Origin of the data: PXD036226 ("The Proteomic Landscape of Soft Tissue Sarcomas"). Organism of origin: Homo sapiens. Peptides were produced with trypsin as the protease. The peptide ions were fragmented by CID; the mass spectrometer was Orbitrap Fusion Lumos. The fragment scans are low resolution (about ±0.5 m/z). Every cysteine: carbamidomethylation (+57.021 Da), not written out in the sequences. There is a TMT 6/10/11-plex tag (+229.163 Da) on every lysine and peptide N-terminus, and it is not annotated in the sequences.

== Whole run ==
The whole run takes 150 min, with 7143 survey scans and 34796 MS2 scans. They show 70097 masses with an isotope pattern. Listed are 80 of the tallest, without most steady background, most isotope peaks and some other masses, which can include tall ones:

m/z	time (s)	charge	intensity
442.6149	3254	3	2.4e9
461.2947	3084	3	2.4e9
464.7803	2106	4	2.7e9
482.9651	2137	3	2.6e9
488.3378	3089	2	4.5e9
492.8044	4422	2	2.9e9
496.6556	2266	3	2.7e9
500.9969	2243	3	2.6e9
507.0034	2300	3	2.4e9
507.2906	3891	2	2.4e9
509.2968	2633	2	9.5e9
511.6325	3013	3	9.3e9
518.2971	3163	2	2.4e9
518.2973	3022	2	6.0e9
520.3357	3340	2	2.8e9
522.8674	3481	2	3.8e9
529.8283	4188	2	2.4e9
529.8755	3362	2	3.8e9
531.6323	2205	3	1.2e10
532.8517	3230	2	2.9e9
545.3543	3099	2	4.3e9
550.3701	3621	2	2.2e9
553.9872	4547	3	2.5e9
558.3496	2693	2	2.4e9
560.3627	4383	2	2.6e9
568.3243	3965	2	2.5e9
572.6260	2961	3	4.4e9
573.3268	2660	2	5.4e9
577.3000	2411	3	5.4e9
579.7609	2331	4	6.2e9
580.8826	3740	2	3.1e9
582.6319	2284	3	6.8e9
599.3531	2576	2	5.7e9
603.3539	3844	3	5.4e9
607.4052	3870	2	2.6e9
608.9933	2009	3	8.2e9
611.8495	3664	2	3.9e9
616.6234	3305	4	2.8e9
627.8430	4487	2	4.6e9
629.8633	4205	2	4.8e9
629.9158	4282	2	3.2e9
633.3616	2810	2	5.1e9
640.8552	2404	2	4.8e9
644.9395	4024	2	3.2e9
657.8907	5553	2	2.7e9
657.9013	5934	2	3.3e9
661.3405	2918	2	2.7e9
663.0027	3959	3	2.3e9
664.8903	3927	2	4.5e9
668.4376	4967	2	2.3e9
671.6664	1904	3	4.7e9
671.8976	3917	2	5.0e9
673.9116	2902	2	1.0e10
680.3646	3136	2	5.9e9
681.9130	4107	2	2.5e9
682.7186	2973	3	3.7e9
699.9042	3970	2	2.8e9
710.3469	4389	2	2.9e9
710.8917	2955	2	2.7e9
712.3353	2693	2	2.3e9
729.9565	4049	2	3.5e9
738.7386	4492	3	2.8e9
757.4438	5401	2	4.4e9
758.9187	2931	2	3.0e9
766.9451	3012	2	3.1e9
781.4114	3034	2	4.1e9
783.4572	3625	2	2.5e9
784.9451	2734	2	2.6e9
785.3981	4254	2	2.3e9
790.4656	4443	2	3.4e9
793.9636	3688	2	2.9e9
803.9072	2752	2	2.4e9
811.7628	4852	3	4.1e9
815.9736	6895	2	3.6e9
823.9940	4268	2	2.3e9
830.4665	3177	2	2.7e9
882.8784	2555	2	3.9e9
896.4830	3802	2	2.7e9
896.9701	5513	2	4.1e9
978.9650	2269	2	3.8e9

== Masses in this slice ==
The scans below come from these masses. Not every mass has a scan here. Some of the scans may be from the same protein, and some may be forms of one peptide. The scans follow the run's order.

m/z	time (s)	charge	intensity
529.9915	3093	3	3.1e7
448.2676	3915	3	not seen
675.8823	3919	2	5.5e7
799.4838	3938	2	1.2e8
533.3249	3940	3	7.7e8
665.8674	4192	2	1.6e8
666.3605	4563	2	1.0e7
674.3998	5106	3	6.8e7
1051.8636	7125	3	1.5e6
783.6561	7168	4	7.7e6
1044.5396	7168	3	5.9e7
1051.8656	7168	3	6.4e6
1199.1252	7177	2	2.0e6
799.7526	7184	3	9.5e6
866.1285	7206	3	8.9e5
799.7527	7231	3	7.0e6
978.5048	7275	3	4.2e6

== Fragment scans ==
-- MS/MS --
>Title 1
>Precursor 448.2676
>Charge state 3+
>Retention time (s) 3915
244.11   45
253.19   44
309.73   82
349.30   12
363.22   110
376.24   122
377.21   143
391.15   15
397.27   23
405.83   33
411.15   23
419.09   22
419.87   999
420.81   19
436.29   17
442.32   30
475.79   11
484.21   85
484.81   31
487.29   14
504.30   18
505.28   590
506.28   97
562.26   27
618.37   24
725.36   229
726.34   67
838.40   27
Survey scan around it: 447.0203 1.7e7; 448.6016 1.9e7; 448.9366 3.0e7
Likeliest peptide: FANYIEK
Posterior probability: 0.99
Peak assignments:
253.19 y2^2
309.73 y3^2
363.22 b4^2
376.24 y1
377.21 b1
419.87 b5^2
442.32 precursor-H2O^3
484.21 b6^2 or y6^2
505.28 y2
506.28 y2 13C
562.26 b3
618.37 y3
725.36 b4
726.34 b4 13C
838.40 b5

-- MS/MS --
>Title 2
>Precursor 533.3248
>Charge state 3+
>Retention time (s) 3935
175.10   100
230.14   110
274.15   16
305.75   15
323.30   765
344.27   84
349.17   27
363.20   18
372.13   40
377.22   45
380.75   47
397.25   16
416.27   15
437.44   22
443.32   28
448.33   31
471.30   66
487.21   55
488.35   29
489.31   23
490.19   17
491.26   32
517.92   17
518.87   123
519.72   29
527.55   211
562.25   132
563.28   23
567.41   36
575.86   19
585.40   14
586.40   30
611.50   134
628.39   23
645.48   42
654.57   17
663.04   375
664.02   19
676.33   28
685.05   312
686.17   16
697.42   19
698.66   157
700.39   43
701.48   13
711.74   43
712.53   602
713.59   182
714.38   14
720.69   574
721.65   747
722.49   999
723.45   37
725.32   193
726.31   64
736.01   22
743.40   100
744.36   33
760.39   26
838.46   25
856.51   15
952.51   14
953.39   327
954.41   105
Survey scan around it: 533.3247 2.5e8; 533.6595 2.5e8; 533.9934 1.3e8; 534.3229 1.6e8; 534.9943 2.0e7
Against scan 1, this peptide measures about 255.17 Da heavier. Recurring here: that scan's b1, b3, b4 and b5. Moved by the same mass, divided by the ion's charge: that scan's y2 to 760.39 (y4 here), y2^2 to 380.75 (y4^2 here), y3^2 to 437.44 (y5^2 here).
Likeliest peptide: FANYIEKVR
Posterior probability: 0.99
Peak assignments:
175.10 y1
349.17 a1
377.22 b1
380.75 y4^2
437.44 y5^2
448.33 b2
518.87 y6^2
527.55 precursor-H2O^3
562.25 b3
563.28 b3 13C
611.50 y8^2
663.04 b7^2
712.53 b8^2
725.32 b4
726.31 b4 13C
743.40 y4-NH3
744.36 y4-NH3 13C
760.39 y4
838.46 b5

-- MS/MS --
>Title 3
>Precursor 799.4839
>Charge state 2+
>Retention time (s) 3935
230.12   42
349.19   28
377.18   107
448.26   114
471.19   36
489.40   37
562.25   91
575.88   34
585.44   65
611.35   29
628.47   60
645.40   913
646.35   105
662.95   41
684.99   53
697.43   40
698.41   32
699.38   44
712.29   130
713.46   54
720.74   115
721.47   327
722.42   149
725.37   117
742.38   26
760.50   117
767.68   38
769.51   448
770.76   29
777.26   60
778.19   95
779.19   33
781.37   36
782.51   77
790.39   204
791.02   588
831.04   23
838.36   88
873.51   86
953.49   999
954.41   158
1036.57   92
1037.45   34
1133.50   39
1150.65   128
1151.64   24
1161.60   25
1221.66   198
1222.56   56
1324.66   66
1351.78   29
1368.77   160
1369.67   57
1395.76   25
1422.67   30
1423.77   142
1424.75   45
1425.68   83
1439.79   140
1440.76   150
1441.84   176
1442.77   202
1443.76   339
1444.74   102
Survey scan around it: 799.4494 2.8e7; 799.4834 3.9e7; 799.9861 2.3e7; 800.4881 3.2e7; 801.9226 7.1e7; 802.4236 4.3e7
Same neutral mass as scan 2, in a different charge state and at about the same time. The peaks in common include scan 2's b1, b2, b3, b4, b5, y4 and y8^2.
Likeliest peptide: FANYIEKVR
Posterior probability: 0.99
Peak assignments:
349.19 a1
377.18 b1
448.26 b2
562.25 b3
575.88 y7^2
611.35 y8^2
697.43 a4
725.37 b4
742.38 y4-H2O
760.50 y4
790.39 precursor-H2O^2
838.36 b5
873.51 y5
1036.57 y6
1037.45 y6 13C
1150.65 y7
1151.64 y7 13C
1221.66 y8
1222.56 y8 13C
1324.66 b7
1395.76 a8
1423.77 b8
1424.75 b8 13C

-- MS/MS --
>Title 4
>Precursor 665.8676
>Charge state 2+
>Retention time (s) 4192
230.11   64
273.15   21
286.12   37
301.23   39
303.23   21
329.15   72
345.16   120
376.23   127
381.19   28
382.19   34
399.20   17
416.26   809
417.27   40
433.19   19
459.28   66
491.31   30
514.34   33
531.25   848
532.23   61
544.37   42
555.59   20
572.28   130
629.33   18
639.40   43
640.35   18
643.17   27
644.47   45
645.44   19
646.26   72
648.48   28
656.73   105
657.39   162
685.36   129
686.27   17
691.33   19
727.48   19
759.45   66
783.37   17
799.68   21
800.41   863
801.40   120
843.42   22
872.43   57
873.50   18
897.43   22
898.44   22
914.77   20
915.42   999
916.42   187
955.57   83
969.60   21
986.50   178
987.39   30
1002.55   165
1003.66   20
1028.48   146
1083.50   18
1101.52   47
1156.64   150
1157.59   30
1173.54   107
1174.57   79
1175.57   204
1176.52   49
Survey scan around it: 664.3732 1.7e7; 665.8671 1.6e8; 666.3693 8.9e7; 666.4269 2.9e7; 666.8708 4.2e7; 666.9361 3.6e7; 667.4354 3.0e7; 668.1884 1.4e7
Likeliest peptide: DNLLDDLQR
Posterior probability: 0.99
Peak assignments:
286.12 y2-NH3
303.23 y2
345.16 b1
416.26 y3
417.27 y3 13C
459.28 b2
531.25 y4
532.23 y4 13C
544.37 a3
572.28 b3
646.26 y5
656.73 precursor-H2O^2
685.36 b4
686.27 b4 13C
759.45 y6
783.37 b5-NH3
800.41 b5
801.40 b5 13C
872.43 y7
873.50 y7 13C
897.43 b6-H2O
898.44 b6-NH3
915.42 b6
916.42 b6 13C
986.50 y8
987.39 y8 13C
1028.48 b7
1156.64 b8
1157.59 b8 13C

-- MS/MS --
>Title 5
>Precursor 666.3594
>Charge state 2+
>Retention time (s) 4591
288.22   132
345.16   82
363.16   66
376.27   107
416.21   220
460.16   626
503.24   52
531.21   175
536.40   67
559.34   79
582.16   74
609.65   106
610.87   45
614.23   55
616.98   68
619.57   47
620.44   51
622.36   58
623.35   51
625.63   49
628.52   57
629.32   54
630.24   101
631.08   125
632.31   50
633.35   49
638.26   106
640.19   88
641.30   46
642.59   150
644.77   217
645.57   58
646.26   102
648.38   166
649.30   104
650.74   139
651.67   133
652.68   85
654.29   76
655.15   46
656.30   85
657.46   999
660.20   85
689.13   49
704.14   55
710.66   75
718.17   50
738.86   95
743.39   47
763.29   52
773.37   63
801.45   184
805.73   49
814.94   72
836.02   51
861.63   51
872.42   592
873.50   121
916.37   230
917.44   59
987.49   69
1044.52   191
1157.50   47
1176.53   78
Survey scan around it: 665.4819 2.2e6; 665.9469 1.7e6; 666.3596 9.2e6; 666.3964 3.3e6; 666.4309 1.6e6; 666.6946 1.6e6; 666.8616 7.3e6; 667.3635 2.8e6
Against scan 4, this peptide measures about 0.98 Da heavier. Recurring here: scan 4's b1, y3, y4, y5 and y7.
Likeliest peptide: DN[+0.9840]LLDDLQR
Posterior probability: 0.98
Peak assignments:
345.16 b1
416.21 y3
460.16 b2
531.21 y4
646.26 y5
657.46 precursor-H2O^2
773.37 a5
801.45 b5
872.42 y7
873.50 y7 13C
916.37 b6
917.44 b6 13C
987.49 y8
1157.50 b8

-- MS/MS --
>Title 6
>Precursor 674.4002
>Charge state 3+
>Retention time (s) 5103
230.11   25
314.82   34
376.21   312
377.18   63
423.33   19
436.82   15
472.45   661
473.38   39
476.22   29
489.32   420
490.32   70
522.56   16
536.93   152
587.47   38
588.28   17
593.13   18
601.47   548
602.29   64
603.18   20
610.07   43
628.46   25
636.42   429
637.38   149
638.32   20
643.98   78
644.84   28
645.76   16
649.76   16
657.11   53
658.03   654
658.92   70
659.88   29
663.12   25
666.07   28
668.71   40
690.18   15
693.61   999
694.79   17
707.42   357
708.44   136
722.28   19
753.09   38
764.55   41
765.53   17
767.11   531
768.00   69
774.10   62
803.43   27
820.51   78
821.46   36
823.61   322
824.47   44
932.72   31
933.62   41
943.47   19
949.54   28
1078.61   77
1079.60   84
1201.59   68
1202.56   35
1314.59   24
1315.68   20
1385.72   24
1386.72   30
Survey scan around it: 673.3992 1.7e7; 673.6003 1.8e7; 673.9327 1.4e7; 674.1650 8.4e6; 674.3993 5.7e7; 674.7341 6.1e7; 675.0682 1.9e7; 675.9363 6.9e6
Likeliest peptide: RIESLN[+0.9840]EEIAFLK
Posterior probability: 0.95
Peak assignments:
314.82 b3^2
376.21 y1
377.18 y1 13C
472.45 b6^2
489.32 y2
490.32 y2 13C
536.93 b7^2
601.47 b8^2
628.46 b3
636.42 y3
637.38 y3 13C
658.03 b9^2
693.61 b10^2
707.42 y4
708.44 y4 13C
767.11 b11^2
803.43 y5-NH3
820.51 y5
821.46 y5 13C
823.61 b12^2
943.47 b6
949.54 y6
1078.61 y7
1201.59 b8
1202.56 b8 13C
1314.59 b9
1315.68 b9 13C
1385.72 b10

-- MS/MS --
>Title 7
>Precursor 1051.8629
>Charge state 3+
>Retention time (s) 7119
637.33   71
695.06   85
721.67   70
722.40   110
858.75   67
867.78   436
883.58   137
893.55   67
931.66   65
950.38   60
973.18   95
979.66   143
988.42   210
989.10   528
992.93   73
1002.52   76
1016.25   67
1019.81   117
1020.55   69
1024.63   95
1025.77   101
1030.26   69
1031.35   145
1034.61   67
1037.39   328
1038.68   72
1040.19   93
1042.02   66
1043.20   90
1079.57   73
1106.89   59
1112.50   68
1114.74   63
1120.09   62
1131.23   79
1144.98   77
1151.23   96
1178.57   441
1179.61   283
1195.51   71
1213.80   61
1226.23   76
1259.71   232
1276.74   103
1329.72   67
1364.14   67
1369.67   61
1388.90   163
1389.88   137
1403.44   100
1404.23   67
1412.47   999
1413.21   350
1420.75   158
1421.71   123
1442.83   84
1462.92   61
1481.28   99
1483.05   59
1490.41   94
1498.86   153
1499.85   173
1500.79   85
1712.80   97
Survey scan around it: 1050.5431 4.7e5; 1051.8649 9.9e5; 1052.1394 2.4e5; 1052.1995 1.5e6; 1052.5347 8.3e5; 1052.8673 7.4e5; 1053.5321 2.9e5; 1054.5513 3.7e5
Likeliest peptide: TPSSYGAGELLDFSLADAVNQEFLTTR, carrying a sodium ion in place of a proton (+21.982 Da) at an undetermined site
Posterior probability: 0.40
Peak assignments:
637.33 y5
867.78 y15^2
893.55 b7
950.38 b8
979.66 b17-H2O^2
988.42 b17^2
1079.57 b9
1178.57 y10
1179.61 y10 13C
1276.74 y23^2
1369.67 y12-NH3
1403.44 y26-H2O^2
1412.47 y26^2
1420.75 b12
1421.71 b12 13C
1481.28 b26-H2O^2
1490.41 b26^2
1499.85 y13
1500.79 y13 13C

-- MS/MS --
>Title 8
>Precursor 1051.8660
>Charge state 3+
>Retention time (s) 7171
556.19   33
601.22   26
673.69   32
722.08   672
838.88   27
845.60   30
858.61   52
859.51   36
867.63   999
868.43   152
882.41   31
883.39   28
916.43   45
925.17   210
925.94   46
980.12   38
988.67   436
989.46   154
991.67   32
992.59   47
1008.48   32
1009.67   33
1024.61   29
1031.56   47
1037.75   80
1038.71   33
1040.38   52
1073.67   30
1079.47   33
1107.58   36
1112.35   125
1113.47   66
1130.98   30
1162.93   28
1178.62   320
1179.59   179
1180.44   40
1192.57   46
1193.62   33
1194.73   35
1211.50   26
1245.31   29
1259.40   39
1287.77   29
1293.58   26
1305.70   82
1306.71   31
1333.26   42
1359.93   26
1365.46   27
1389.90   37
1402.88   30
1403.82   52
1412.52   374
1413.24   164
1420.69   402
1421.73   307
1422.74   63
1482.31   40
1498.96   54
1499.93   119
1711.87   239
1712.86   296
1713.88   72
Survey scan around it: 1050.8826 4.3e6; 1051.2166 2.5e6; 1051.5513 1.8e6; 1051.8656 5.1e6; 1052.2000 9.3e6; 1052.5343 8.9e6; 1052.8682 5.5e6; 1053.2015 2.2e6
Likeliest peptide: no reliable match

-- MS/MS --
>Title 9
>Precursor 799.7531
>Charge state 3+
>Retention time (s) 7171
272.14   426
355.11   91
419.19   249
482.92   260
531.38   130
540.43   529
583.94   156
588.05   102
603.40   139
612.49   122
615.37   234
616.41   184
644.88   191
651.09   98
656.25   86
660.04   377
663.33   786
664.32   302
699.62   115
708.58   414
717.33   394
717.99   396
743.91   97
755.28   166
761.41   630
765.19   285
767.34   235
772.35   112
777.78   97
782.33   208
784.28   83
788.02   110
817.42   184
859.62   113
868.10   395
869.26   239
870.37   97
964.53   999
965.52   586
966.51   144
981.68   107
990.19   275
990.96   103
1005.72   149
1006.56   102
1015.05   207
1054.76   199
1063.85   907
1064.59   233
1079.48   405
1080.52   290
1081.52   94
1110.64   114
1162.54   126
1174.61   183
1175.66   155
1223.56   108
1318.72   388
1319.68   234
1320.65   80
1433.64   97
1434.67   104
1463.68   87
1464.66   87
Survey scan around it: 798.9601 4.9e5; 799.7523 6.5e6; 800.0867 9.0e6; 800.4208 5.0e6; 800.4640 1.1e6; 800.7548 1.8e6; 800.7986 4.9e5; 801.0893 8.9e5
Likeliest peptide: TFGGAPGFPLGSPLSS[+79.9663]PVFPR
Posterior probability: 0.95
Peak assignments:
272.14 y2
419.19 y3
540.43 y9^2
583.94 y10^2
588.05 b10^2
603.40 y11-H2O^2
612.49 y11^2
615.37 y5
660.04 b12^2
663.33 b5
664.32 b5 13C
708.58 b13^2
717.33 y13^2
767.34 precursor-H3PO4^3
782.33 y6
817.42 b7
868.10 y16^2
964.53 b8
965.52 b8 13C
990.19 b18^2
1063.85 b19^2
1079.48 y9
1080.52 y9 13C
1174.61 b10
1175.66 b10 13C
1223.56 y11
1318.72 b12
1319.68 b12 13C
1433.64 y13
1434.67 y13 13C

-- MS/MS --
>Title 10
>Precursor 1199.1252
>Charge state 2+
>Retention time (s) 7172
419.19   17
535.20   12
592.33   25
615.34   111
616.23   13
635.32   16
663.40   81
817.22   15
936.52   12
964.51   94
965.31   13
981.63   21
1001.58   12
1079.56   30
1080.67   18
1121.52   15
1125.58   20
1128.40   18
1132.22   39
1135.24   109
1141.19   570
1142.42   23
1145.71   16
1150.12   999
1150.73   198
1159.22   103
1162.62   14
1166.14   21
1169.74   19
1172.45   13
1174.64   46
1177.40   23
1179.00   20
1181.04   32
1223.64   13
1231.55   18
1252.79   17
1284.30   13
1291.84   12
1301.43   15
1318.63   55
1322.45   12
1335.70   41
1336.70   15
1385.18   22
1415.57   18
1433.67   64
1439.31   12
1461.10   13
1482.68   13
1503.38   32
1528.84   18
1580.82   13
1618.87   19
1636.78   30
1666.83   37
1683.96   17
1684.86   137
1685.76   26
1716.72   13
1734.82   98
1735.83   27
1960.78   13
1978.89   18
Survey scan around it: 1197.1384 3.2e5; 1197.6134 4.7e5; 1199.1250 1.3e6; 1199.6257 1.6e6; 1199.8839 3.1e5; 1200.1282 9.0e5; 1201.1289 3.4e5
Same neutral mass as scan 9, at another charge and at about the same time. The peaks in common include scan 9's b5, b8, b10, y5, y9 and y13.
Likeliest peptide: TFGGAPGFPLGSPLSS[+79.9663]PVFPR
Posterior probability: 0.85
Runners-up: TFGGAPGFPLGSPLS[+79.9663]SPVFPR, 0.15
Peak assignments, taking the likeliest candidate:
592.33 b4
615.34 y5
616.23 y5 13C
663.40 b5
964.51 b8
981.63 y9-H3PO4
1079.56 y9
1080.67 y9 13C
1125.58 y11-H3PO4
1150.12 precursor-H3PO4^2
1174.64 b10
1335.70 y13-H3PO4
1433.67 y13
1528.84 b14
1636.78 y16-H3PO4
1684.86 b16-H3PO4
1685.76 b16-H3PO4 13C
1734.82 y16
1735.83 y16 13C

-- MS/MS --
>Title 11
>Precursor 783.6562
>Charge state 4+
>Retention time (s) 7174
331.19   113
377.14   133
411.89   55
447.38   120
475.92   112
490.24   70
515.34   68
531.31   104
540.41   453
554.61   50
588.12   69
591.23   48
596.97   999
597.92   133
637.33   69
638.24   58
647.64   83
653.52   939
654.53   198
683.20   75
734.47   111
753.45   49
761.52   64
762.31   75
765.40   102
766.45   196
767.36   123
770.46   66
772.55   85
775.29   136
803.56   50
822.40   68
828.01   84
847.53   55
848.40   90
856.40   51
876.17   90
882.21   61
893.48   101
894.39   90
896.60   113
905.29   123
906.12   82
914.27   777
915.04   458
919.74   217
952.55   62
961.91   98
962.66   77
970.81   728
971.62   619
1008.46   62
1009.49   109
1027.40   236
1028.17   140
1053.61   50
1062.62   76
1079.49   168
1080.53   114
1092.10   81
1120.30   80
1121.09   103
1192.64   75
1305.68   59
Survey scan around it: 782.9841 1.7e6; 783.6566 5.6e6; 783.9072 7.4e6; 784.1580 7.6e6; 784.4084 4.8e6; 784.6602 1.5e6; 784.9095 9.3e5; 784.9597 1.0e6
Likeliest peptide: TPSSYGAGELLDFSLADAVNQEFLTTR
Posterior probability: 0.99
Peak assignments:
331.19 b1
377.14 y3
475.92 b8^2
490.24 y4
515.34 b3
540.41 b9^2
596.97 b10^2
637.33 y5
653.52 b11^2
765.40 b5
766.45 y6
767.36 y6 13C
775.29 b13-H2O^2
822.40 b6
828.01 b14^2
847.53 y15-H2O^2
856.40 y15^2
893.48 b7
914.27 y16^2
970.81 y17^2
1008.46 y8
1027.40 y18^2
1053.61 b19-H2O^2
1062.62 b19^2
1079.49 b9
1080.53 b9 13C
1120.30 y20^2
1192.64 b10
1305.68 b11

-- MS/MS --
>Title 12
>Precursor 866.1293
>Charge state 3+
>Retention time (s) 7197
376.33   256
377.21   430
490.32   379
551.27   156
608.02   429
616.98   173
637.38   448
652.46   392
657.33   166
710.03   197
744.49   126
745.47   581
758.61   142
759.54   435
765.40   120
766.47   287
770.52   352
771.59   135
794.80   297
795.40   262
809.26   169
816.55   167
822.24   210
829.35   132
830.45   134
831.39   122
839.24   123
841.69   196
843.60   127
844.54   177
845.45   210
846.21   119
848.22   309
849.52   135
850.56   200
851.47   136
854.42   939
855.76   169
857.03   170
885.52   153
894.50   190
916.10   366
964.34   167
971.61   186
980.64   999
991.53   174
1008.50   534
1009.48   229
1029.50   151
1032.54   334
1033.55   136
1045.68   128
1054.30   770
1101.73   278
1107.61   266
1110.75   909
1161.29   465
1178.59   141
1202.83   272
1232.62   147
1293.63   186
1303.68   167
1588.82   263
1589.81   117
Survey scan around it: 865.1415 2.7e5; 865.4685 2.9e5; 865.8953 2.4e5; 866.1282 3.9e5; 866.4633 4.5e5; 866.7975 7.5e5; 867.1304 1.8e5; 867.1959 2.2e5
Against scan 11, the neutral mass is about 535.23 Da lighter. The peaks in common include that scan's y3, y4, y5, y6 and y8. Shifted by that mass, divided by the ion's charge: scan 11's b10 to 657.33 (b5 here), b11 to 770.52 (b6 here), b19^2 to 794.80 (b14^2 here).
Likeliest peptide: GAGELLDFSLADAVNQEFLTTR
Posterior probability: 0.99
Peak assignments:
377.21 y3
490.32 y4
616.98 b10^2
637.38 y5
652.46 b11^2
657.33 b5
710.03 b12^2
745.47 b13^2
766.47 y6
770.52 b6
771.59 b6 13C
794.80 b14^2
885.52 b7
894.50 y7
916.10 b16^2
971.61 b17-H2O^2
980.64 b17^2
991.53 y8-NH3
1008.50 y8
1009.48 y8 13C
1032.54 b8
1033.55 b8 13C
1054.30 b18^2
1101.73 b19-H2O^2 or b9-H2O
1107.61 y9
1110.75 b19^2
1161.29 b20^2
1178.59 y10
1202.83 b21-H2O^2
1232.62 b10
1293.63 y11
1303.68 b11
1588.82 b14
1589.81 b14 13C

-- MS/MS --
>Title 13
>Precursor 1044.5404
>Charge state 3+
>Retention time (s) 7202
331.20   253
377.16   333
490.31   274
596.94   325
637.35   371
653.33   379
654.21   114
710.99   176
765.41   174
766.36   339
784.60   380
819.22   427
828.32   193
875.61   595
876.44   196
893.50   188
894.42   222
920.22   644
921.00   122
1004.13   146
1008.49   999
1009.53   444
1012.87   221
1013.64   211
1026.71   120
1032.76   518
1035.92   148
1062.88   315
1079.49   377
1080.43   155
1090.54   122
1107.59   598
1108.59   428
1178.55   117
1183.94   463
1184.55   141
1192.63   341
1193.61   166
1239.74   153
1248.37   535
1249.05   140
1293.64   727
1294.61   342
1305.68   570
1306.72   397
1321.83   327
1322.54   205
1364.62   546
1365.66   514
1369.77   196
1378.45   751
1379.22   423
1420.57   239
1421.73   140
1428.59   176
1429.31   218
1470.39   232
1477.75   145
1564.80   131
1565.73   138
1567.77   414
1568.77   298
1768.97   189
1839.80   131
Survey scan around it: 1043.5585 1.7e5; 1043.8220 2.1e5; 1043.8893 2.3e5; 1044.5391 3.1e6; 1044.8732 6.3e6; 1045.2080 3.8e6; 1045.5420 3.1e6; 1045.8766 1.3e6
Same neutral mass as scan 11, in a different charge state and at about the same time. Shared peaks include that scan's b11, b14^2, b19^2, y3, y4, y5, y6 and y8.
Likeliest peptide: TPSSYGAGELLDFSLADAVNQEFLTTR
Posterior probability: 0.99
Peak assignments:
331.20 b1
377.16 y3
490.31 y4
596.94 b10^2
637.35 y5
710.99 b12^2
765.41 b5
766.36 y6
784.60 b13^2
828.32 b14^2
875.61 b15-H2O^2
893.50 b7
894.42 y7
920.22 b16^2
1004.13 b18-H2O^2
1008.49 y8
1009.53 y8 13C
1012.87 b18^2
1062.88 b19^2
1079.49 b9
1080.43 b9 13C
1090.54 y9-NH3
1107.59 y9
1108.59 y9 13C
1178.55 y10
1184.55 y22^2
1192.63 b10
1193.61 b10 13C
1248.37 b22^2
1293.64 y11
1294.61 y11 13C
1305.68 b11
1306.72 b11 13C
1321.83 b23^2
1364.62 y12
1365.66 y12 13C
1378.45 b24^2
1420.57 b12
1421.73 b12 13C
1428.59 b25^2
1470.39 b26-H2O^2
1477.75 y13
1564.80 y14
1565.73 y14 13C
1567.77 b13
1568.77 b13 13C

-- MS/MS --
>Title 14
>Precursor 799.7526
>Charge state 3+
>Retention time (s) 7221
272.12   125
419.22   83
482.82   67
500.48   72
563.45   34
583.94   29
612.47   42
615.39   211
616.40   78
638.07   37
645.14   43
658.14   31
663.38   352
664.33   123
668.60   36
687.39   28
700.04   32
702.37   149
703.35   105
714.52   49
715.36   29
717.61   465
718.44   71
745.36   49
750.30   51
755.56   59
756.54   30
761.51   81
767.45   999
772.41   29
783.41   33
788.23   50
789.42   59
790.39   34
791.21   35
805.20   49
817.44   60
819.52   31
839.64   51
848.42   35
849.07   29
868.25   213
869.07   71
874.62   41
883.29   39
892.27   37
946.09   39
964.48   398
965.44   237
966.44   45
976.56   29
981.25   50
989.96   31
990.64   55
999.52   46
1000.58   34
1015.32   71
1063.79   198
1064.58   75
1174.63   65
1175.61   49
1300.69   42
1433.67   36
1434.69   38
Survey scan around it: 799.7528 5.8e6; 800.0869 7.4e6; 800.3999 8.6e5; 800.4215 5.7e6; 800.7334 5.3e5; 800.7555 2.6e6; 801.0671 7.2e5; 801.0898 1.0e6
Likeliest peptide: no confident match

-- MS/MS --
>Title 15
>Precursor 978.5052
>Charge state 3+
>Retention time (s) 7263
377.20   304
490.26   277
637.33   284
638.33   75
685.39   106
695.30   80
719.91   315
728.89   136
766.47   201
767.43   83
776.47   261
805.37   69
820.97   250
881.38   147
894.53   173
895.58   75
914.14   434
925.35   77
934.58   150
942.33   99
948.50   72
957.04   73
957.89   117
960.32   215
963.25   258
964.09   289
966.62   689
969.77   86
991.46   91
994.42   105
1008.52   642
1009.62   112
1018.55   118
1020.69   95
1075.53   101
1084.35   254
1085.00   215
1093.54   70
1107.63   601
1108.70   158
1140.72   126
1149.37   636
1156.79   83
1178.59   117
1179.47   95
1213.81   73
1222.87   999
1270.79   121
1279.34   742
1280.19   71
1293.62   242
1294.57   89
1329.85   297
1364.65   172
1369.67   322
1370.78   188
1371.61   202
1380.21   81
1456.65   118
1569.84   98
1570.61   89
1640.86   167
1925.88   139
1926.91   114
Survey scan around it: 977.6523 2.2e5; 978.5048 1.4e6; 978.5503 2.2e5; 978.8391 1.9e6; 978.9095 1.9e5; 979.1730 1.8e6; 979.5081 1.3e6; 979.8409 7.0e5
Relative to scan 11, this peptide measures about 198.10 Da lighter. Shared peaks include scan 11's y3, y4, y5, y6 and y8. Shifted by that mass, divided by the ion's charge: that scan's b7 to 695.30 (b5 here), b9 to 881.38 (b7 here), b10 to 994.42 (b8 here), b14^2 to 728.89 (b12^2 here).
Likeliest peptide: SSYGAGELLDFSLADAVNQEFLTTR
Posterior probability: 0.99
Peak assignments:
377.20 y3
490.26 y4
637.33 y5
638.33 y5 13C
685.39 b11^2
695.30 b5
719.91 b12-H2O^2
728.89 b12^2
766.47 y6
767.43 y6 13C
776.47 b13-H2O^2
820.97 b14^2
881.38 b7
894.53 y7
895.58 y7 13C
914.14 y16^2 or b16^2
991.46 y8-NH3
994.42 b8
1008.52 y8
1009.62 y8 13C
1020.69 b18^2
1075.53 b19-H2O^2
1084.35 b19^2
1107.63 y9 or b9
1149.37 b20^2
1178.59 y10
1179.47 y10 13C
1213.81 b21-H2O^2
1222.87 b21^2
1279.34 b22^2
1293.62 y11
1294.57 y11 13C
1329.85 b23^2
1364.65 y12
1369.67 b11
1370.78 b11 13C
1380.21 b24^2
1456.65 b12
1569.84 b13
1640.86 b14
1925.88 b17
1926.91 b17 13C

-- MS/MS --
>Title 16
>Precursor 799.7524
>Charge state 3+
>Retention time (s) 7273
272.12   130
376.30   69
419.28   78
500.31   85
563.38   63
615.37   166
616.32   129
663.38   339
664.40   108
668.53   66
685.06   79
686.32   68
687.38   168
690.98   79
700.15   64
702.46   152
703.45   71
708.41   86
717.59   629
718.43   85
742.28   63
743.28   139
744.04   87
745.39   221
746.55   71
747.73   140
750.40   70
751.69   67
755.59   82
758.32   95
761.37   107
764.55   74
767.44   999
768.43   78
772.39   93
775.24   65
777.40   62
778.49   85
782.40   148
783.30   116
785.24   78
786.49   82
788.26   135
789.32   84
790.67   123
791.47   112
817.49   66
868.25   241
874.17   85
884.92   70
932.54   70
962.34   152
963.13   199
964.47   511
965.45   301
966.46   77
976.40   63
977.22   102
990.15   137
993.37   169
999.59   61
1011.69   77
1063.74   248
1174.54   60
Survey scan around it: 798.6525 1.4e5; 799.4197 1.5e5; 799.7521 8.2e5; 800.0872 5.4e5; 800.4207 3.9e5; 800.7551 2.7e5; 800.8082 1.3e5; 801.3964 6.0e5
Likeliest peptide: not identified

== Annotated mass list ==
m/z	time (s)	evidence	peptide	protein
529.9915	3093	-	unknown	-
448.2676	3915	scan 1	FANYIEK	DES
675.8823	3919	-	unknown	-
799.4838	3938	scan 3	FANYIEKVR	DES
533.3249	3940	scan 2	FANYIEKVR	DES
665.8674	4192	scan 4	DNLLDDLQR	DES
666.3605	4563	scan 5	DN[+0.9840]LLDDLQR	DES
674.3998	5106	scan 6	RIESLN[+0.9840]EEIAFLK	DES
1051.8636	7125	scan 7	TPSSYGAGELLDFSLADAVNQEFLTTR plus a sodium ion in place of a proton (+21.982 Da), site not determined (only a guess)	DES, if the peptide is right
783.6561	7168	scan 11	TPSSYGAGELLDFSLADAVNQEFLTTR	DES
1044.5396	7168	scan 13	TPSSYGAGELLDFSLADAVNQEFLTTR	DES
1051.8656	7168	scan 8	unknown	-
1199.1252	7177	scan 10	TFGGAPGFPLGSPLSS[+79.9663]PVFPR (site uncertain)	DES
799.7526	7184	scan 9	TFGGAPGFPLGSPLSS[+79.9663]PVFPR	DES
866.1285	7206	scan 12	GAGELLDFSLADAVNQEFLTTR	DES
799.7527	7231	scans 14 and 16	unknown	-
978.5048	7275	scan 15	SSYGAGELLDFSLADAVNQEFLTTR	DES

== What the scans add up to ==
- Scans 1, 2, 3, 4, 5, 6, 9, 10, 11, 12, 13 and 15: 8 peptides of Desmin (DES, P17661). These scans cover residues 17-37, 79-105, 119-127, 181-189 and 228-240 of its 470 residues. Scan 7 may belong here too.